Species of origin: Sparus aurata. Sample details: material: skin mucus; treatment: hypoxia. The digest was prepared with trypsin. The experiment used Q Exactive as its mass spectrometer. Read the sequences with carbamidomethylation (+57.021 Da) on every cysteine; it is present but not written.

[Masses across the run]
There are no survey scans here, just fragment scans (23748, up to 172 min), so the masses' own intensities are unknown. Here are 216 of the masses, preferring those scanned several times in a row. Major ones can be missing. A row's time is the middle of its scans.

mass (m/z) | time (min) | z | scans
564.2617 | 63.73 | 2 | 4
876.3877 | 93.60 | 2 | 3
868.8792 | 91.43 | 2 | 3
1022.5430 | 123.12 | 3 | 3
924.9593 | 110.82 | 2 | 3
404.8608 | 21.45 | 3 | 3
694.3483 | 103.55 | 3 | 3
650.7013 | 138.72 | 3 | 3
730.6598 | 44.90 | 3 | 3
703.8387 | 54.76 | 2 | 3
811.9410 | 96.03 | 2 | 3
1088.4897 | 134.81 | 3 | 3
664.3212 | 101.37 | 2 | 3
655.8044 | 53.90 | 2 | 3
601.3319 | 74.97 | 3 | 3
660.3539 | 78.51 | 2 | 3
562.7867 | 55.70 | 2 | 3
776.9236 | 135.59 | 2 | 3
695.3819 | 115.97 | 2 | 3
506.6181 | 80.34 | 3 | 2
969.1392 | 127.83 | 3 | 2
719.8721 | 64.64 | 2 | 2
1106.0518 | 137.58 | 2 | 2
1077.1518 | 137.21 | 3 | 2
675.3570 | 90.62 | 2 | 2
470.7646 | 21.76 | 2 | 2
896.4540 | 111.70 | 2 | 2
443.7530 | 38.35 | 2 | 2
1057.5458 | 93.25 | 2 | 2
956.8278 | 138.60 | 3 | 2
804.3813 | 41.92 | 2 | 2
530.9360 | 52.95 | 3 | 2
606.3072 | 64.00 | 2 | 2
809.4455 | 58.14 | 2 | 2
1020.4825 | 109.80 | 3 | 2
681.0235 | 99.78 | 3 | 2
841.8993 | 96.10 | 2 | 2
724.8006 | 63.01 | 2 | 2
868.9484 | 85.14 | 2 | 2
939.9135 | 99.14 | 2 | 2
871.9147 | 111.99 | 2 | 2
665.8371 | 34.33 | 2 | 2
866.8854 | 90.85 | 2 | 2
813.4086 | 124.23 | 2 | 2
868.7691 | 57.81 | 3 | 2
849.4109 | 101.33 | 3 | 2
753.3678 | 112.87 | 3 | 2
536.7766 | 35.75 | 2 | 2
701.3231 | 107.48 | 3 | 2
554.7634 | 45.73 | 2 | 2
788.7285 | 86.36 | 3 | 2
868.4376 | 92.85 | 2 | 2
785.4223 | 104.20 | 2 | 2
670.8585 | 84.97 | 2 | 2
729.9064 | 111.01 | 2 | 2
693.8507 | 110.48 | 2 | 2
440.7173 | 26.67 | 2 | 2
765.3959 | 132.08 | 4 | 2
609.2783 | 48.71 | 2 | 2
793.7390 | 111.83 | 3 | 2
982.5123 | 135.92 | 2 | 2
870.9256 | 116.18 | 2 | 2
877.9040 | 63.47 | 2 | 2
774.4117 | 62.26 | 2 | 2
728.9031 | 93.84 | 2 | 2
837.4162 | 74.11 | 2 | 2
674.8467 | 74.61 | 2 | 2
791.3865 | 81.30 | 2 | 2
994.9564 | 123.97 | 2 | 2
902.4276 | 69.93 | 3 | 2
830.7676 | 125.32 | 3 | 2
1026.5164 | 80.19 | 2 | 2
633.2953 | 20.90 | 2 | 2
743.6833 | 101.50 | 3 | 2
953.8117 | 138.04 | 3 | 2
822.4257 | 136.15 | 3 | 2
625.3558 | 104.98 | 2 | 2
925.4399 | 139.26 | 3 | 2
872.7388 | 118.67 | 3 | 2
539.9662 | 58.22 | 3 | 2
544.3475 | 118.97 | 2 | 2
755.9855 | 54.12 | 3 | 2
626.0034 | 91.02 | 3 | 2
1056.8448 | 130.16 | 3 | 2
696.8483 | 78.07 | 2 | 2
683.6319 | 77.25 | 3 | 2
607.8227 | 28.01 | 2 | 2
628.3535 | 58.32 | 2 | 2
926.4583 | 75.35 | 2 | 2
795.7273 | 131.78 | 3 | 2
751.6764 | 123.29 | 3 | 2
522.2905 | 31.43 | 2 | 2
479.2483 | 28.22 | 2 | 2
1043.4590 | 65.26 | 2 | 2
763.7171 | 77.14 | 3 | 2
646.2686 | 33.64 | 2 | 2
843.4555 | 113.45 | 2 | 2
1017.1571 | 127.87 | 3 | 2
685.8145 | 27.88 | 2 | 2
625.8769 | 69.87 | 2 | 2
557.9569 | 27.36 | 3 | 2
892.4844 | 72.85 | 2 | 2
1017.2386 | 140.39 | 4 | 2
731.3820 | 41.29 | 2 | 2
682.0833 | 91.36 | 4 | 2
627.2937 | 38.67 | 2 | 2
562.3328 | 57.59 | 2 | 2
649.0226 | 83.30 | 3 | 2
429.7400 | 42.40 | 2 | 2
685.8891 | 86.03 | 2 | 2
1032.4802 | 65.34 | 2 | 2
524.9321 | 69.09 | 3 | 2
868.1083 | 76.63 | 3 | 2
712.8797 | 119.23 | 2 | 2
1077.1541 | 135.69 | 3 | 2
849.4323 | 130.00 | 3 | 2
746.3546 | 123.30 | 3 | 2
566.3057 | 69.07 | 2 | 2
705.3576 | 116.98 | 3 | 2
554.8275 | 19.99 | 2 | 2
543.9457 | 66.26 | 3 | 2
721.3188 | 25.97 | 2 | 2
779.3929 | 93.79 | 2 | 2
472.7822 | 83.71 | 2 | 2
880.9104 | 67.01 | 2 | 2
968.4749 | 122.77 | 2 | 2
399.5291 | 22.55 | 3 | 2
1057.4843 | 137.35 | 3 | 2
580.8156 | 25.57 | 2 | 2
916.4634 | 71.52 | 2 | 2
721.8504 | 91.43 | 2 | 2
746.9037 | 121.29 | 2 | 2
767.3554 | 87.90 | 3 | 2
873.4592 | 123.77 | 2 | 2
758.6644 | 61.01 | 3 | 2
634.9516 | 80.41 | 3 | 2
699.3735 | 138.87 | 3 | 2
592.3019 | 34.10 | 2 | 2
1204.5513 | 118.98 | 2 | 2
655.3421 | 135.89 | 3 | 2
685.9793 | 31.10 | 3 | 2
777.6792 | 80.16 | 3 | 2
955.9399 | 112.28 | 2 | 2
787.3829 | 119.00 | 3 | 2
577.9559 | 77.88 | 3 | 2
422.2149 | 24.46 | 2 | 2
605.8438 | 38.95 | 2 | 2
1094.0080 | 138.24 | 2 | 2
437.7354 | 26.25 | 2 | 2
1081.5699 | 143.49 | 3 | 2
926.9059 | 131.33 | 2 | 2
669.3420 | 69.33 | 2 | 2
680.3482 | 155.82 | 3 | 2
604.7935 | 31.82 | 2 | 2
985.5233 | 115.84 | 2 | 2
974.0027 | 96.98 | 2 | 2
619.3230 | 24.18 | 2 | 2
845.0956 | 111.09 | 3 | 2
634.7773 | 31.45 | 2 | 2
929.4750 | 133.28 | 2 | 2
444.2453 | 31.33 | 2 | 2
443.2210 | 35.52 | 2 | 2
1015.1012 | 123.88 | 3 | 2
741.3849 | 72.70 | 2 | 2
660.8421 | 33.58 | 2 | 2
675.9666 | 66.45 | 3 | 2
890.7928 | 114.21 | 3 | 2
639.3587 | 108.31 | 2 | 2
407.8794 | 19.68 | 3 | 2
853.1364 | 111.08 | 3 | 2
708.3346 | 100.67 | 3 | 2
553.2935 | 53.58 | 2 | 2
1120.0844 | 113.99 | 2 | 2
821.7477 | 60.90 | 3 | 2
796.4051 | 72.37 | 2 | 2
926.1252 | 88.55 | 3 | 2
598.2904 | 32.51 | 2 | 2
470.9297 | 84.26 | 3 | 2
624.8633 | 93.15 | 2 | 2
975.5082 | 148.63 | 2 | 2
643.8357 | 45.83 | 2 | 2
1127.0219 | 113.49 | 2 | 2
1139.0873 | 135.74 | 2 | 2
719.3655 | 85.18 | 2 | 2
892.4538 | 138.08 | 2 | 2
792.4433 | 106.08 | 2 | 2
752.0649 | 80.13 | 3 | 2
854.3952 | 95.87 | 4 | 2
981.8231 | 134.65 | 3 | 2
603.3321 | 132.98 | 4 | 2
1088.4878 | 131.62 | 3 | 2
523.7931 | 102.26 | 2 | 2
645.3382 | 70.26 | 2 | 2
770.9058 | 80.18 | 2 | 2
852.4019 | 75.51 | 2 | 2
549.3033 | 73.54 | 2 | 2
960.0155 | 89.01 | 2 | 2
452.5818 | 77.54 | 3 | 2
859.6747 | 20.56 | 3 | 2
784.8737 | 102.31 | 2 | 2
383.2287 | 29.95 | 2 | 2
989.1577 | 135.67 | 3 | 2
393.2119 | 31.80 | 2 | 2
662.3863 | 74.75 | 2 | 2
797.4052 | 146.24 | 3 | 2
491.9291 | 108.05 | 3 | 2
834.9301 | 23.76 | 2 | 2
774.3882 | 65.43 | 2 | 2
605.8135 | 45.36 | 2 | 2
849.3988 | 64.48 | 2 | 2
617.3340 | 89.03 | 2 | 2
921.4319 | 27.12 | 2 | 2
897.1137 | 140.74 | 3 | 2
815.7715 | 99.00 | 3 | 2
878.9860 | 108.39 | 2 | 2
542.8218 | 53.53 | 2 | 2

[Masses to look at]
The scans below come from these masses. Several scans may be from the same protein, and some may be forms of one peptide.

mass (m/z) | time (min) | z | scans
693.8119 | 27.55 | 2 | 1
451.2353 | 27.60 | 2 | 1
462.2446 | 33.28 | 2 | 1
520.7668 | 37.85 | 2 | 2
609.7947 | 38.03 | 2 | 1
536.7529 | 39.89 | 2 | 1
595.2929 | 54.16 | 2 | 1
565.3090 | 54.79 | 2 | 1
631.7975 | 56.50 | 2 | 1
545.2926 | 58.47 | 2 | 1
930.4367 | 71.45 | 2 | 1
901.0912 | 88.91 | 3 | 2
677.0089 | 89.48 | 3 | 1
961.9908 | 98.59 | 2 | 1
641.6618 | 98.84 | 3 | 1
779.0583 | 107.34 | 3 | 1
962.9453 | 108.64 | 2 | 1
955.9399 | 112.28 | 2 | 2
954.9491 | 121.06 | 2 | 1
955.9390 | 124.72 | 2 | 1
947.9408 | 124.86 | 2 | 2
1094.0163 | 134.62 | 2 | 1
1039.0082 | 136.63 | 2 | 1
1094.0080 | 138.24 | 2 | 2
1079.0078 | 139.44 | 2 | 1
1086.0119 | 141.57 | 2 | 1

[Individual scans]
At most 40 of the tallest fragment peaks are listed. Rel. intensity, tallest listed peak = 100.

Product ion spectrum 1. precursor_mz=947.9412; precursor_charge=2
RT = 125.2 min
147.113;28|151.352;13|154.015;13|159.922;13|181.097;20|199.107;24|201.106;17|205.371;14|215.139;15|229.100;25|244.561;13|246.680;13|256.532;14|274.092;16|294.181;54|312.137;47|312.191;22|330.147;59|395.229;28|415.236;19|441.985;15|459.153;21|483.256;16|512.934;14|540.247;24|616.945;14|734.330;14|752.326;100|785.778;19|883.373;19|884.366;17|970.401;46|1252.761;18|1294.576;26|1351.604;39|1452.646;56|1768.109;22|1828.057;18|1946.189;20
Top candidate: MPTITGPNISMPDMDFK (confidence 99%)
Identified fragments: 147.113 y1, 181.097 int. PT-H2O, 199.107 int. PT, 201.106 a2, 215.139 int. TI, 229.100 b2, 294.181 y2, 312.137 b3-H2O, 312.191 int. PTI, 330.147 b3, 459.153 int. PDMD, 540.247 y4, 752.326 y6, 883.373 y7, 970.401 y8, 1294.576 y11, 1351.604 y12, 1452.646 y13

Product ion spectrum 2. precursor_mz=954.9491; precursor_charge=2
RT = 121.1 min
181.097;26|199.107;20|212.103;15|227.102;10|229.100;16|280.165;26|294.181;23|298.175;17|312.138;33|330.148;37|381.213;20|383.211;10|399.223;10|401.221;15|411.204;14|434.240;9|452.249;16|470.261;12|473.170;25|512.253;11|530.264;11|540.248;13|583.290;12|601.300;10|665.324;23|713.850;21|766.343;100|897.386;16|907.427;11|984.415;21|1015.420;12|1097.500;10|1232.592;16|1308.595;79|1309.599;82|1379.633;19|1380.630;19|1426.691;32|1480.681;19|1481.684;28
Top candidate: MPTVTAPNLSMPEMDFK (confidence 50%) or MPTVTAPNISMPEMDFK (confidence 50%)
Identified fragments (top candidate): 181.097 int. PT-H2O, 199.107 int. PT, 212.103 int. PN, 227.102 int. PE, 229.100 b2, 280.165 int. PTV-H2O, 294.181 y2, 298.175 int. PTV, 312.138 b3-H2O, 330.148 b3, 399.223 int. PTVT, 411.204 b4-H2O, 470.261 int. PTVTA, 473.170 int. PEMD, 512.253 b5-H2O, 530.264 b5, 540.248 y4, 583.290 b6-H2O, 601.300 b6, 766.343 y6, 897.386 y7, 984.415 y8, 1097.500 y9, 1308.595 y11, 1309.599 y11 isotope, 1379.633 y12, 1380.630 y12 isotope, 1480.681 y13, 1481.684 y13 isotope

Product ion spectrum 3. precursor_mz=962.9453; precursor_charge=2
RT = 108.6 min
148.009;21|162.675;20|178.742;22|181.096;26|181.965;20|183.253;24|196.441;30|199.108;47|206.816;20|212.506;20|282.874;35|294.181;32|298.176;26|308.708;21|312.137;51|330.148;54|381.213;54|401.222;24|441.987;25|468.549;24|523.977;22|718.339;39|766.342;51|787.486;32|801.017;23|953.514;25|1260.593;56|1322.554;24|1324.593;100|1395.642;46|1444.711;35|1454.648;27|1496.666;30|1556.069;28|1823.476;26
Top candidate: MPTVTAPNLSM[Oxidation]PEMDFK (confidence 45%) or MPTVTAPNISM[Oxidation]PEMDFK (confidence 45%)
Identified fragments (top candidate): 294.181 y2, 298.176 int. PTV, 312.137 b3-H2O, 330.148 b3, 766.342 y6, 1260.593 y11-CH4SO, 1324.593 y11, 1395.642 y12, 1496.666 y13

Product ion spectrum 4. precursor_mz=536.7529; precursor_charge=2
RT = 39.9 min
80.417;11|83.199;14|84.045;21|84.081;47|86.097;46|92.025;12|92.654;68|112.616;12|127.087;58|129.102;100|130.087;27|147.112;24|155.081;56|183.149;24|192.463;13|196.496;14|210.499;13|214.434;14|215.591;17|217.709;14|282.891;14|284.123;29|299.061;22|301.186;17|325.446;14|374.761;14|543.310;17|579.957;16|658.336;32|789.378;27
Top candidate: GPEMDIEGPK (confidence 99%)
Identified fragments: 84.045 immonium E-H2O, 84.081 immonium K-NH3, 86.097 immonium L/I, 127.087 a2, 129.102 y1-H2O, 130.087 y1-NH3, 147.112 y1, 155.081 b2, 284.123 b3, 301.186 y3, 543.310 y5, 658.336 y6, 789.378 y7

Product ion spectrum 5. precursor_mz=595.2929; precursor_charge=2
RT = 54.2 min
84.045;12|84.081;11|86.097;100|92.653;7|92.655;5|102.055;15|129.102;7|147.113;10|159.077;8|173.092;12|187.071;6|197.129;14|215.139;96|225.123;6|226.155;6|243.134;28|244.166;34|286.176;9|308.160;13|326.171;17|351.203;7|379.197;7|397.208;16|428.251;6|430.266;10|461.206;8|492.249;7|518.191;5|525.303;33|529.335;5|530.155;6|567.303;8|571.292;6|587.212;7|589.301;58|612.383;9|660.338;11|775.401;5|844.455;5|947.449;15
Top candidate: LEGDMDVSVPK (confidence 99%)
Identified fragments: 84.045 immonium E-H2O, 84.081 immonium K-NH3, 86.097 immonium L/I, 102.055 immonium E, 129.102 y1-H2O, 147.113 y1, 159.077 int. EG-CO, 187.071 int. EG, 197.129 int. VP, 215.139 a2, 225.123 b2-H2O, 226.155 y2-H2O, 243.134 b2, 244.166 y2, 286.176 int. VSV, 379.197 y7-H2O^2+, 430.266 y4, 529.335 y5, 775.401 y7, 947.449 y9
Another precursor seems to contribute: EITALAPPTM[Oxidation]K (2+), giving 492.249 y4, 589.301 y5, 660.338 y6, 844.455 y8

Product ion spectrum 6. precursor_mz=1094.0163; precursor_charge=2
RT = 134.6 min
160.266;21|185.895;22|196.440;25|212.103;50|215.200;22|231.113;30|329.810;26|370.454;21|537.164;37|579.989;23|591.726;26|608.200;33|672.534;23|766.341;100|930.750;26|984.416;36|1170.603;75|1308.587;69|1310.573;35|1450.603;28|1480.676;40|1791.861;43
Top candidate: FTM[Oxidation]PTITAPNISMPEMDFK (confidence 90%)
Identified fragments: 231.113 b2-H2O, 766.341 y6, 984.416 y8, 1308.587 y11, 1480.676 y13, 1791.861 y16

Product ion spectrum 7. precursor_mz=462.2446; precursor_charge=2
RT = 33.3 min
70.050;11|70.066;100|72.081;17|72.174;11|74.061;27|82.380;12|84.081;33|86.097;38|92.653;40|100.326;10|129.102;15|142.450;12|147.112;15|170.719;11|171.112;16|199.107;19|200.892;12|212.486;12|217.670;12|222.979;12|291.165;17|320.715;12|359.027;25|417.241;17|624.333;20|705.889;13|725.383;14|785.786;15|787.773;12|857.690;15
Top candidate: TPTFSVGSK (confidence 99%)
Identified fragments: 70.066 immonium P, 72.081 immonium V, 74.061 a1, 84.081 immonium K-NH3, 129.102 y1-H2O, 147.112 y1, 171.112 a2, 199.107 b2, 291.165 y3, 624.333 y6, 725.383 y7

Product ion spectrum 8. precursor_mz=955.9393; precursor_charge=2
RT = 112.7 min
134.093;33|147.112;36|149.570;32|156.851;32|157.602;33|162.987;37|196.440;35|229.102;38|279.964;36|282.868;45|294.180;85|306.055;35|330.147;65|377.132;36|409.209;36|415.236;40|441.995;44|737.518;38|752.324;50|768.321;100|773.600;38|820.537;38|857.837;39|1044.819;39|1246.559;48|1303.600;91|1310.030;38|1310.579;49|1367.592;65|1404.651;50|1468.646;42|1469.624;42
Compared with scan 1, the neutral mass is about 16.00 Da heavier. Shared peaks include scan 1's b2, b3, y1, y2 and y6. Shifted by that mass: scan 1's y11 to 1310.579, y12 to 1367.592, y13 to 1468.646.
Top candidate: MPTITGPNISM[Oxidation]PDMDFK (confidence 65%) or MPTITGPNISMPDM[Oxidation]DFK (confidence 35%)
Identified fragments (top candidate): 147.112 y1, 229.102 b2, 294.180 y2, 330.147 b3, 409.209 y3, 752.324 y6, 1303.600 y12-CH4SO, 1310.579 y11, 1367.592 y12, 1404.651 y13-CH4SO, 1468.646 y13

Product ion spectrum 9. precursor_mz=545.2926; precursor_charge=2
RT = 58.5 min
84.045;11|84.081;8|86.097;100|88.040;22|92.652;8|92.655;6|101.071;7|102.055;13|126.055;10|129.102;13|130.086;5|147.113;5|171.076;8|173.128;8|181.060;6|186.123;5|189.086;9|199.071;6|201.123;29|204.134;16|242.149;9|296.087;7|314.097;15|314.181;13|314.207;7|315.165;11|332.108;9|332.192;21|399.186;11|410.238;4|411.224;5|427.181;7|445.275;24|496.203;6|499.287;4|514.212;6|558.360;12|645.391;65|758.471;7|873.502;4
Top candidate: ESDISLLQGK (confidence 99%)
Identified fragments: 84.045 immonium E-H2O, 84.081 immonium K-NH3, 86.097 immonium L/I, 88.040 immonium D, 101.071 immonium Q, 102.055 a1, 129.102 y1-H2O, 130.086 y1-NH3, 147.113 y1, 173.128 int. IS-CO, 186.123 y2-H2O, 189.086 a2, 199.071 b2-H2O, 201.123 int. IS, 204.134 y2, 242.149 int. LQ, 314.097 b3-H2O, 314.181 y3-H2O, 314.207 int. ISL, 315.165 y3-NH3, 332.108 b3, 332.192 y3, 427.181 b4-H2O, 445.275 y4, 514.212 b5-H2O, 558.360 y5, 645.391 y6, 758.471 y7, 873.502 y8

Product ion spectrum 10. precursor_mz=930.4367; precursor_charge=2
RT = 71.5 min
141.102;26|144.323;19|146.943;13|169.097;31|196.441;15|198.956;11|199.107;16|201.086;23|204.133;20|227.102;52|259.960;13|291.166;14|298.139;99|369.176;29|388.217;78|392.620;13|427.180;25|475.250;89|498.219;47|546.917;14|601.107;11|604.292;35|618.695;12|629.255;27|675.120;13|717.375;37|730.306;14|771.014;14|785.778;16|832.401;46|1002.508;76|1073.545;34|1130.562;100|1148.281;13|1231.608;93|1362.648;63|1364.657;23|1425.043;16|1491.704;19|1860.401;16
Top candidate: APEAEMTGAGIDIESPSGK (confidence 99%)
Identified fragments: 141.102 a2, 169.097 b2, 199.107 int. PE-CO, 201.086 int. EA, 204.133 y2, 227.102 int. PE, 291.166 y3, 298.139 b3, 369.176 b4, 388.217 y4, 427.180 int. PEAE, 475.250 y5, 498.219 b5, 604.292 y6, 629.255 b6, 717.375 y7, 730.306 b7, 832.401 y8, 1002.508 y10, 1073.545 y11, 1130.562 y12, 1231.608 y13, 1362.648 y14, 1491.704 y15

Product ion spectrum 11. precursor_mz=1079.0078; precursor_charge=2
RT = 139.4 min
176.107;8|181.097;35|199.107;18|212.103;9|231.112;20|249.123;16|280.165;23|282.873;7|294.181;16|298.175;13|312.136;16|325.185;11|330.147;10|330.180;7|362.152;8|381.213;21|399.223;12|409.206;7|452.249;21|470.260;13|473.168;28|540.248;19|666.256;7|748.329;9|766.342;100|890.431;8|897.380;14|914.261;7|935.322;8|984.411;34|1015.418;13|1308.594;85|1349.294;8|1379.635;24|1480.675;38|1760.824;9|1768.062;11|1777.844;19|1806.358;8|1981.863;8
Top candidate: FTMPTVTAPNISMPEMDFK (confidence 99%)
Identified fragments: 181.097 int. PT-H2O, 199.107 int. PT, 212.103 int. PN, 231.112 b2-H2O, 249.123 b2, 280.165 int. PTV-H2O, 294.181 y2, 298.175 int. PTV, 312.136 int. TMP-H2O, 325.185 int. PNI, 330.147 int. TMP, 362.152 b3-H2O, 399.223 int. PTVT, 409.206 y3, 470.260 int. PTVTA, 473.168 int. PEMD, 540.248 y4, 748.329 y6-H2O, 766.342 y6, 897.380 y7, 984.411 y8, 1308.594 y11, 1379.635 y12, 1480.675 y13, 1760.824 y16-NH3, 1777.844 y16

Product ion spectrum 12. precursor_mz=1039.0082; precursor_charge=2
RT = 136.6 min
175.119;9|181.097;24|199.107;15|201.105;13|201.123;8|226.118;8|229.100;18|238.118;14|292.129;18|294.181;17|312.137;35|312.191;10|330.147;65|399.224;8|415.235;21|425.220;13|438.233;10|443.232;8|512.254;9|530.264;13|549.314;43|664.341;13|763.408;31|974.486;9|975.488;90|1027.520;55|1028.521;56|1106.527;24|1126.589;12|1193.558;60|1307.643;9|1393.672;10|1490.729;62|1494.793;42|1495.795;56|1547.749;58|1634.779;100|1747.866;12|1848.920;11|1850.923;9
Top candidate: MPTISGPSLSMPDVDFNLR (confidence 99%)
Identified fragments: 175.119 y1, 181.097 int. PT-H2O, 199.107 int. PT, 201.105 a2, 201.123 int. IS, 229.100 b2, 294.181 int. PTI-H2O, 312.137 b3-H2O, 312.191 int. PTI, 330.147 b3, 399.224 int. PTIS, 415.235 a4, 425.220 b4-H2O, 443.232 b4, 512.254 b5-H2O, 530.264 b5, 549.314 y4, 664.341 y5, 763.408 y6, 975.488 y8, 1106.527 y9, 1193.558 y10, 1393.672 y12, 1490.729 y13, 1547.749 y14, 1634.779 y15, 1747.866 y16, 1848.920 y17

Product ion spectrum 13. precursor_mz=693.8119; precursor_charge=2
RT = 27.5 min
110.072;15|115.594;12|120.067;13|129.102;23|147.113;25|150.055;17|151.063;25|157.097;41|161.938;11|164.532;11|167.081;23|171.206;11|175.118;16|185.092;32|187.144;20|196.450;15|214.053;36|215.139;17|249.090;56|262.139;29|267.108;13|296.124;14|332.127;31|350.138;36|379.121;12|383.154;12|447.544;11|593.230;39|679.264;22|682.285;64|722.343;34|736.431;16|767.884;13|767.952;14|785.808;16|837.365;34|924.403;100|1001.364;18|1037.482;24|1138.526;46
Top candidate: TM[Oxidation]TLSDSTNTGSR (confidence 99%)
Identified fragments: 175.118 y1, 185.092 b2-CH4SO, 249.090 b2, 332.127 b3-H2O, 350.138 b3, 722.343 y7, 837.365 y8, 924.403 y9, 1037.482 y10, 1138.526 y11

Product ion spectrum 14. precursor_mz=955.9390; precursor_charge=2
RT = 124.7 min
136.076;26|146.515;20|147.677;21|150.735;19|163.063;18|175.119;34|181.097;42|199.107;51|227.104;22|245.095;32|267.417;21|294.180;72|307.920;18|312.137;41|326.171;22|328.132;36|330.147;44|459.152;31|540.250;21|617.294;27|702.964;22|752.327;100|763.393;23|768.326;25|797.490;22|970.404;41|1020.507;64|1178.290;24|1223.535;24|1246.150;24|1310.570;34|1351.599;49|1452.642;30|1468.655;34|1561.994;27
Compared with scan 1, this peptide measures about 16.00 Da heavier. The peaks in common include scan 1's y2, y4, y6, y8, y12 and y13. Shifted by that mass: scan 1's b2 to 245.095.
Top candidate: M[Oxidation]PTITGPNISMPDMDFK (confidence 99%)
Identified fragments: 181.097 b2-CH4SO, 245.095 b2, 294.180 y2, 328.132 b3-H2O, 459.152 int. PDMD, 540.250 y4, 617.294 b6, 752.327 y6, 970.404 y8, 1351.599 y12, 1452.642 y13

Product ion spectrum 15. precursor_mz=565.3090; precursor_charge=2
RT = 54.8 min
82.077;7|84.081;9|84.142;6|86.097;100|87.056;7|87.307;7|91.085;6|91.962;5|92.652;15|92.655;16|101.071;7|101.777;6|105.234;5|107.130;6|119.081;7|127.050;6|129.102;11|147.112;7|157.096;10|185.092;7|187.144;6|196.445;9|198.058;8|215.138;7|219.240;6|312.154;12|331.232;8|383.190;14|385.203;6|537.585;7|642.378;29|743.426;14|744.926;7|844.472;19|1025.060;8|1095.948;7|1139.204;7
Top candidate: GDITTPDVAIK (confidence 99%)
Identified fragments: 84.081 immonium K-NH3, 86.097 immonium L/I, 129.102 y1-H2O, 147.112 y1, 187.144 int. IT-CO, 215.138 int. IT, 312.154 int. PDV, 331.232 y3, 383.190 int. PDVA, 642.378 y6, 743.426 y7, 844.472 y8

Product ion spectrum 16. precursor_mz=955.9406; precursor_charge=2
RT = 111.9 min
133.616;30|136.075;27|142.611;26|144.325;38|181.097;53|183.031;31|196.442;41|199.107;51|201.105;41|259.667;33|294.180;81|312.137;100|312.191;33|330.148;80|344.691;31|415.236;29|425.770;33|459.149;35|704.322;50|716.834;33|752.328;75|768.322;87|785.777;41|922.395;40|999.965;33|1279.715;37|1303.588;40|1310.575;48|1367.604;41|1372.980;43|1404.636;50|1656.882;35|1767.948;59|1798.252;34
Relative to scan 1, this peptide measures about 16.00 Da heavier. Shared peaks include that scan's b3, y2 and y6. Shifted by that mass: scan 1's y11 to 1310.575, y12 to 1367.604.
Top candidate: MPTITGPNISM[Oxidation]PDMDFK (confidence 50%) or MPTITGPNISMPDM[Oxidation]DFK (confidence 40%)
Identified fragments (top candidate): 201.105 a2, 294.180 y2, 312.137 b3-H2O, 312.191 int. PTI, 330.148 b3, 752.328 y6, 922.395 y8-CH4SO, 1310.575 y11, 1367.604 y12

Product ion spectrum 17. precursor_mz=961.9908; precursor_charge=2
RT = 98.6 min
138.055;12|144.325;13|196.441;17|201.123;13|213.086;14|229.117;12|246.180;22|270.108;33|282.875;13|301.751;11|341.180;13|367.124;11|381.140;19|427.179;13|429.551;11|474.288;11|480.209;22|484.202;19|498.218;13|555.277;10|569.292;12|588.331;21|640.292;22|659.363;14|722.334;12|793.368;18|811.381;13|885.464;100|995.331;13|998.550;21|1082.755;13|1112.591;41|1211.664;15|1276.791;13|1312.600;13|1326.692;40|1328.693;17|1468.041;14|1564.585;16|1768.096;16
Top candidate: VEGPDVDVNLPEANIDVK (confidence 99%)
Identified fragments: 201.123 a2, 213.086 int. PD, 229.117 b2, 246.180 y2, 270.108 int. GPD, 427.179 int. PDVD, 474.288 y4, 480.209 b5-H2O, 498.218 b5, 588.331 y5, 640.292 int. PDVDVN, 659.363 y6, 793.368 b8-H2O, 811.381 b8, 885.464 y8, 998.550 y9, 1112.591 y10, 1211.664 y11, 1326.692 y12

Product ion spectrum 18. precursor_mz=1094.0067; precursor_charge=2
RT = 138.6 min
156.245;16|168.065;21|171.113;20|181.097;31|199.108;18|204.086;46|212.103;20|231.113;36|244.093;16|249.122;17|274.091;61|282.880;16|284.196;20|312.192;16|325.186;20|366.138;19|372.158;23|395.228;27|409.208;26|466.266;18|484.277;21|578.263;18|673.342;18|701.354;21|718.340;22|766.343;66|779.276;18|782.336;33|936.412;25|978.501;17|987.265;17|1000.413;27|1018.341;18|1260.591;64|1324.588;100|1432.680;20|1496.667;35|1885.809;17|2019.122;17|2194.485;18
Top candidate: FTMPTITAPNISM[Oxidation]PEMDFK (confidence 80%) or FTMPTITAPNISMPEM[Oxidation]DFK (confidence 10%)
Identified fragments (top candidate): 231.113 b2-H2O, 249.122 b2, 312.192 int. PTI, 325.186 int. PNI, 409.208 y3, 484.277 int. PTITA, 578.263 b5, 673.342 b6-H2O, 766.343 y6, 936.412 y8-CH4SO, 1000.413 y8, 1260.591 y11-CH4SO, 1324.588 y11, 1432.680 y13-CH4SO, 1496.667 y13

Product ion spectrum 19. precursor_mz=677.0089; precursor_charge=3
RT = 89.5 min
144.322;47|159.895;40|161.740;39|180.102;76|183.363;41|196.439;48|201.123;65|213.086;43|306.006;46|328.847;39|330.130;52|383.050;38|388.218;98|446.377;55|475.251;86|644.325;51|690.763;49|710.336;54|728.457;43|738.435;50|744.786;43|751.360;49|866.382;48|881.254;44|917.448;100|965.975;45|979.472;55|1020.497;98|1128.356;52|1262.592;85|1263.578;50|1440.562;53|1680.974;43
Top candidate: VPDVDIKGPEIDFESPSGK (confidence 90%)
Identified fragments: 330.130 int. DVD, 388.218 y4, 475.251 y5, 751.360 y7, 866.382 y8, 979.472 y9, 1262.592 y12

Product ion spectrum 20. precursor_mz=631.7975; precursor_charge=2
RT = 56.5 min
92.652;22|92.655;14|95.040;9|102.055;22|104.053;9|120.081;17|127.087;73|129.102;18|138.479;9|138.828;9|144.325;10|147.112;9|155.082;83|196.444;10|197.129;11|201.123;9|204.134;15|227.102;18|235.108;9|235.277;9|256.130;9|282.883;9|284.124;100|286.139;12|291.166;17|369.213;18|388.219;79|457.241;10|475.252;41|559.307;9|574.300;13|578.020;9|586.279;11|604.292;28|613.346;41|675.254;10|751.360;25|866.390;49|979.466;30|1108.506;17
Relative to scan 19, this peptide measures about 766.42 Da lighter. Shared peaks include that scan's y4, y5, y7, y8 and y9.
Top candidate: GPEIDFESPSGK (confidence 99%)
Identified fragments: 102.055 immonium E, 120.081 immonium F, 127.087 a2, 129.102 y1-H2O, 147.112 y1, 155.082 b2, 204.134 y2, 227.102 int. PE, 256.130 a3, 284.124 b3, 291.166 y3, 388.219 y4, 457.241 y5-H2O, 475.252 y5, 586.279 y6-H2O, 604.292 y6, 751.360 y7, 866.390 y8, 979.466 y9, 1108.506 y10

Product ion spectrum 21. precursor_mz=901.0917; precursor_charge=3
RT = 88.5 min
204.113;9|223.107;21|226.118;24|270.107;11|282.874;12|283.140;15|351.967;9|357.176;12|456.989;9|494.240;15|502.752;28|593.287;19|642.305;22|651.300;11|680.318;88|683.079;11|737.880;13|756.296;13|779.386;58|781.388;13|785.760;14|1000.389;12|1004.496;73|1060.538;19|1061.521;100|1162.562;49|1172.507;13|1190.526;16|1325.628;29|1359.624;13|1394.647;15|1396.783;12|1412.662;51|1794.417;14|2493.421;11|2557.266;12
Top candidate: VGAEEGVFEASNVSYTGPQVSSTETR (confidence 90%)
Identified fragments: 226.118 int. PQ, 283.140 int. GPQ, 357.176 b4, 494.240 y9-NH3^2+, 502.752 y9^2+, 593.287 y5, 642.305 b7, 680.318 y6, 779.386 y7, 1004.496 y9, 1061.521 y10, 1162.562 y11, 1172.507 b12-H2O, 1190.526 b12, 1325.628 y12, 1394.647 y13-H2O, 1412.662 y13

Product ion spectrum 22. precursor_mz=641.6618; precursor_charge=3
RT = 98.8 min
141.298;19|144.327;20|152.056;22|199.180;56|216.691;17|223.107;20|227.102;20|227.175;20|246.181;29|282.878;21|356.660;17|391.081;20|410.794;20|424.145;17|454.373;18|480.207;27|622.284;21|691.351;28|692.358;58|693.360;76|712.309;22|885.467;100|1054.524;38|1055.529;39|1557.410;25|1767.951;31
Top candidate: VEGPDVDVNLPEANIDVK (confidence 60%)
Identified fragments: 246.181 y2, 480.207 b5-H2O, 712.309 b7, 885.467 y8

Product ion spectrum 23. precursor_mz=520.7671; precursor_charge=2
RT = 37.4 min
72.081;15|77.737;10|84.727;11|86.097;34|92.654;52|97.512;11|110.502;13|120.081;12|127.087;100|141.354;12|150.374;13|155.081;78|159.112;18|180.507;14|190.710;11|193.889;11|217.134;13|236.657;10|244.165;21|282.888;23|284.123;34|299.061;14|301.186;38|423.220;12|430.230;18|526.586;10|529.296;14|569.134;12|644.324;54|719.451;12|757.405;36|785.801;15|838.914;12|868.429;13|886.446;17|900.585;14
Top candidate: GPEIDVEGPK (confidence 99%)
Identified fragments: 72.081 immonium V, 86.097 immonium L/I, 127.087 a2, 155.081 b2, 244.165 y2, 284.123 b3, 301.186 y3, 430.230 y4, 529.296 y5, 644.324 y6, 757.405 y7, 886.446 y8

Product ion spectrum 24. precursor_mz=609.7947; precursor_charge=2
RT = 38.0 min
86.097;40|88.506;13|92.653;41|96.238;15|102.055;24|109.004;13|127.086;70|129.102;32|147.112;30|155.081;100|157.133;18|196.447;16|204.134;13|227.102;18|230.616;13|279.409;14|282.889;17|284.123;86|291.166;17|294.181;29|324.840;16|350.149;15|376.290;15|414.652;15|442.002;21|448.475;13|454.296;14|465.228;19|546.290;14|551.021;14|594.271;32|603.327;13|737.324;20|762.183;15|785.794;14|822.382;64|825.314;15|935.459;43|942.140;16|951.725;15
Top candidate: GPEIDIESSSGK (confidence 99%)
Identified fragments: 86.097 immonium L/I, 102.055 immonium E, 127.086 a2, 129.102 y1-H2O, 147.112 y1, 155.081 b2, 204.134 y2, 227.102 int. PE, 284.123 b3, 291.166 y3, 465.228 y5, 594.271 y6, 822.382 y8, 935.459 y9

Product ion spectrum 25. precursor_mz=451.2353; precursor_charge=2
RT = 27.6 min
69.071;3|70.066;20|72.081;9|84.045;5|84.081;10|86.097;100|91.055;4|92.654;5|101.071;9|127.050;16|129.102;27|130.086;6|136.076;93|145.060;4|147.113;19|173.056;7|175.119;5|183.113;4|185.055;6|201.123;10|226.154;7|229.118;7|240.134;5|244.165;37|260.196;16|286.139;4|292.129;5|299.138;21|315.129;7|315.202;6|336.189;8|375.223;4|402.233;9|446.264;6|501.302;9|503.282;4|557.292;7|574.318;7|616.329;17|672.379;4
Top candidate: GDIDVSAPK (confidence 99%)
Identified fragments: 70.066 immonium P, 72.081 immonium V, 84.081 immonium K-NH3, 86.097 immonium L/I, 129.102 y1-H2O, 130.086 y1-NH3, 145.060 a2, 147.113 y1, 173.056 b2, 201.123 int. DI-CO, 226.154 y2-H2O, 229.118 int. DI, 244.165 y2, 286.139 b3, 315.202 y3, 402.233 y4, 501.302 y5, 616.329 y6

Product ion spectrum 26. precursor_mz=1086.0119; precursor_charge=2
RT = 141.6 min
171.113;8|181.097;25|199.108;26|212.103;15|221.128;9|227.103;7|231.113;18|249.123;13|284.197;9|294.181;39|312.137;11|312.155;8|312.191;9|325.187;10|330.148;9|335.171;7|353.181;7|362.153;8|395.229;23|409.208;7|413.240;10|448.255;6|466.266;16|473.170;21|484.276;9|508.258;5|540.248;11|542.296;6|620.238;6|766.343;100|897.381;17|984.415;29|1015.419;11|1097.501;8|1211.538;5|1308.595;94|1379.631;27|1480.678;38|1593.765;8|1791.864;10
Relative to scan 6, the neutral mass is about 16.01 Da lighter. Recurring here: scan 6's y6, y8, y11, y13 and y16.
Top candidate: FTMPTITAPNISMPEMDFK (confidence 99%)
Identified fragments: 171.113 int. PT-CO, 181.097 int. PT-H2O, 199.108 int. PT, 212.103 int. PN, 221.128 a2, 227.103 int. PE, 231.113 b2-H2O, 249.123 b2, 294.181 y2, 312.137 int. TMP-H2O, 312.191 int. PTI, 325.187 int. PNI, 330.148 int. TMP, 362.153 b3-H2O, 409.208 y3, 413.240 int. PTIT, 473.170 int. PEMD, 484.276 int. PTITA, 540.248 y4, 620.238 int. PEMDF, 766.343 y6, 897.381 y7, 984.415 y8, 1097.501 y9, 1211.538 y10, 1308.595 y11, 1379.631 y12, 1480.678 y13, 1593.765 y14, 1791.864 y16

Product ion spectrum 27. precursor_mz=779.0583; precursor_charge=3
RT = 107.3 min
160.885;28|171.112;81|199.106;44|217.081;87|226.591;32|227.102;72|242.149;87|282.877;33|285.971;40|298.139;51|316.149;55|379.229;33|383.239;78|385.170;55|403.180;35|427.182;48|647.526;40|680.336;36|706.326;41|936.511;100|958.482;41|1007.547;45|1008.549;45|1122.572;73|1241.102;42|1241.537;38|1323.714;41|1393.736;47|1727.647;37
Top candidate: TDVSLPEAEASLDAPDIDIHVK (confidence 90%)
Identified fragments: 199.106 int. PE-CO, 217.081 b2, 227.102 int. PE, 298.139 b3-H2O, 316.149 b3, 383.239 y3, 385.170 b4-H2O, 403.180 b4, 427.182 int. PEAE, 936.511 y8, 958.482 y18-NH3^2+, 1007.547 y9, 1008.549 y9 isotope, 1122.572 y10, 1393.736 y13

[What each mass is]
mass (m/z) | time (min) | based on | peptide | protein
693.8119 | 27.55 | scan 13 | TM[Oxidation]TLSDSTNTGSR | AHNAK
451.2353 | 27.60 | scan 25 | GDIDVSAPK | AHNAK
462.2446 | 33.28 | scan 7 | TPTFSVGSK | AHNAK
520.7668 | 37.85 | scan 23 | GPEIDVEGPK | AHNAK
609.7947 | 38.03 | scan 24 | GPEIDIESSSGK | AHNAK
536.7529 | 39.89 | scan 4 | GPEMDIEGPK | AHNAK
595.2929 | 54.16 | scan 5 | LEGDMDVSVPK | AHNAK
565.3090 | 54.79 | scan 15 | GDITTPDVAIK | AHNAK
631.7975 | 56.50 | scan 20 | GPEIDFESPSGK | AHNAK
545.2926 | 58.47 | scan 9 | ESDISLLQGK | AHNAK
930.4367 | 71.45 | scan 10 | APEAEMTGAGIDIESPSGK | AHNAK
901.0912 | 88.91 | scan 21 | VGAEEGVFEASNVSYTGPQVSSTETR | AHNAK
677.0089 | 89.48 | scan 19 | VPDVDIKGPEIDFESPSGK | AHNAK
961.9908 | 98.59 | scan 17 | VEGPDVDVNLPEANIDVK | AHNAK
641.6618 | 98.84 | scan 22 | VEGPDVDVNLPEANIDVK (uncertain) | AHNAK, if the peptide is right
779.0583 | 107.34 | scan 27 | TDVSLPEAEASLDAPDIDIHVK | AHNAK
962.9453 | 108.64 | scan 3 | MPTVTAPNLSM[Oxidation]PEMDFK (I or L uncertain) | AHNAK
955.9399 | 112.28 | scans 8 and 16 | MPTITGPNISM[Oxidation]PDMDFK (site uncertain) | AHNAK
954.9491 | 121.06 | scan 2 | MPTVTAPNLSMPEMDFK (I or L uncertain) | AHNAK
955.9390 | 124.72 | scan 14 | M[Oxidation]PTITGPNISMPDMDFK | AHNAK
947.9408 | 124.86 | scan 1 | MPTITGPNISMPDMDFK | AHNAK
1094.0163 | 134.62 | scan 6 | FTM[Oxidation]PTITAPNISMPEMDFK | AHNAK
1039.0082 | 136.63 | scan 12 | MPTISGPSLSMPDVDFNLR | AHNAK
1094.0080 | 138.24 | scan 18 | FTMPTITAPNISM[Oxidation]PEMDFK (site uncertain) | AHNAK
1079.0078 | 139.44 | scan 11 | FTMPTVTAPNISMPEMDFK | AHNAK
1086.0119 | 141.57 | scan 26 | FTMPTITAPNISMPEMDFK | AHNAK

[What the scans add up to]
- Scans 1, 2, 3, 4, 5, 6, 7, 8, 9, 10, 11, 12, 13, 14, 15, 16, 17, 18, 19, 20, 21, 23, 24, 25, 26 and 27: 20 peptides of AHNAK nucleoprotein (AHNAK, A0A671VWS5). These scans cover residues 159-184, 242-254, 296-305, 1039-1057, 1520-1537, 1562-1580, 2040-2056, 2300-2310, 3723-3732, 4134-4145, 4841-4859, 5198-5216, 5224-5242, 5360-5368, 5793-5802, 6015-6025, 6135-6143 and 6147-6168 of its 6582 residues. Scan 22 may belong here too.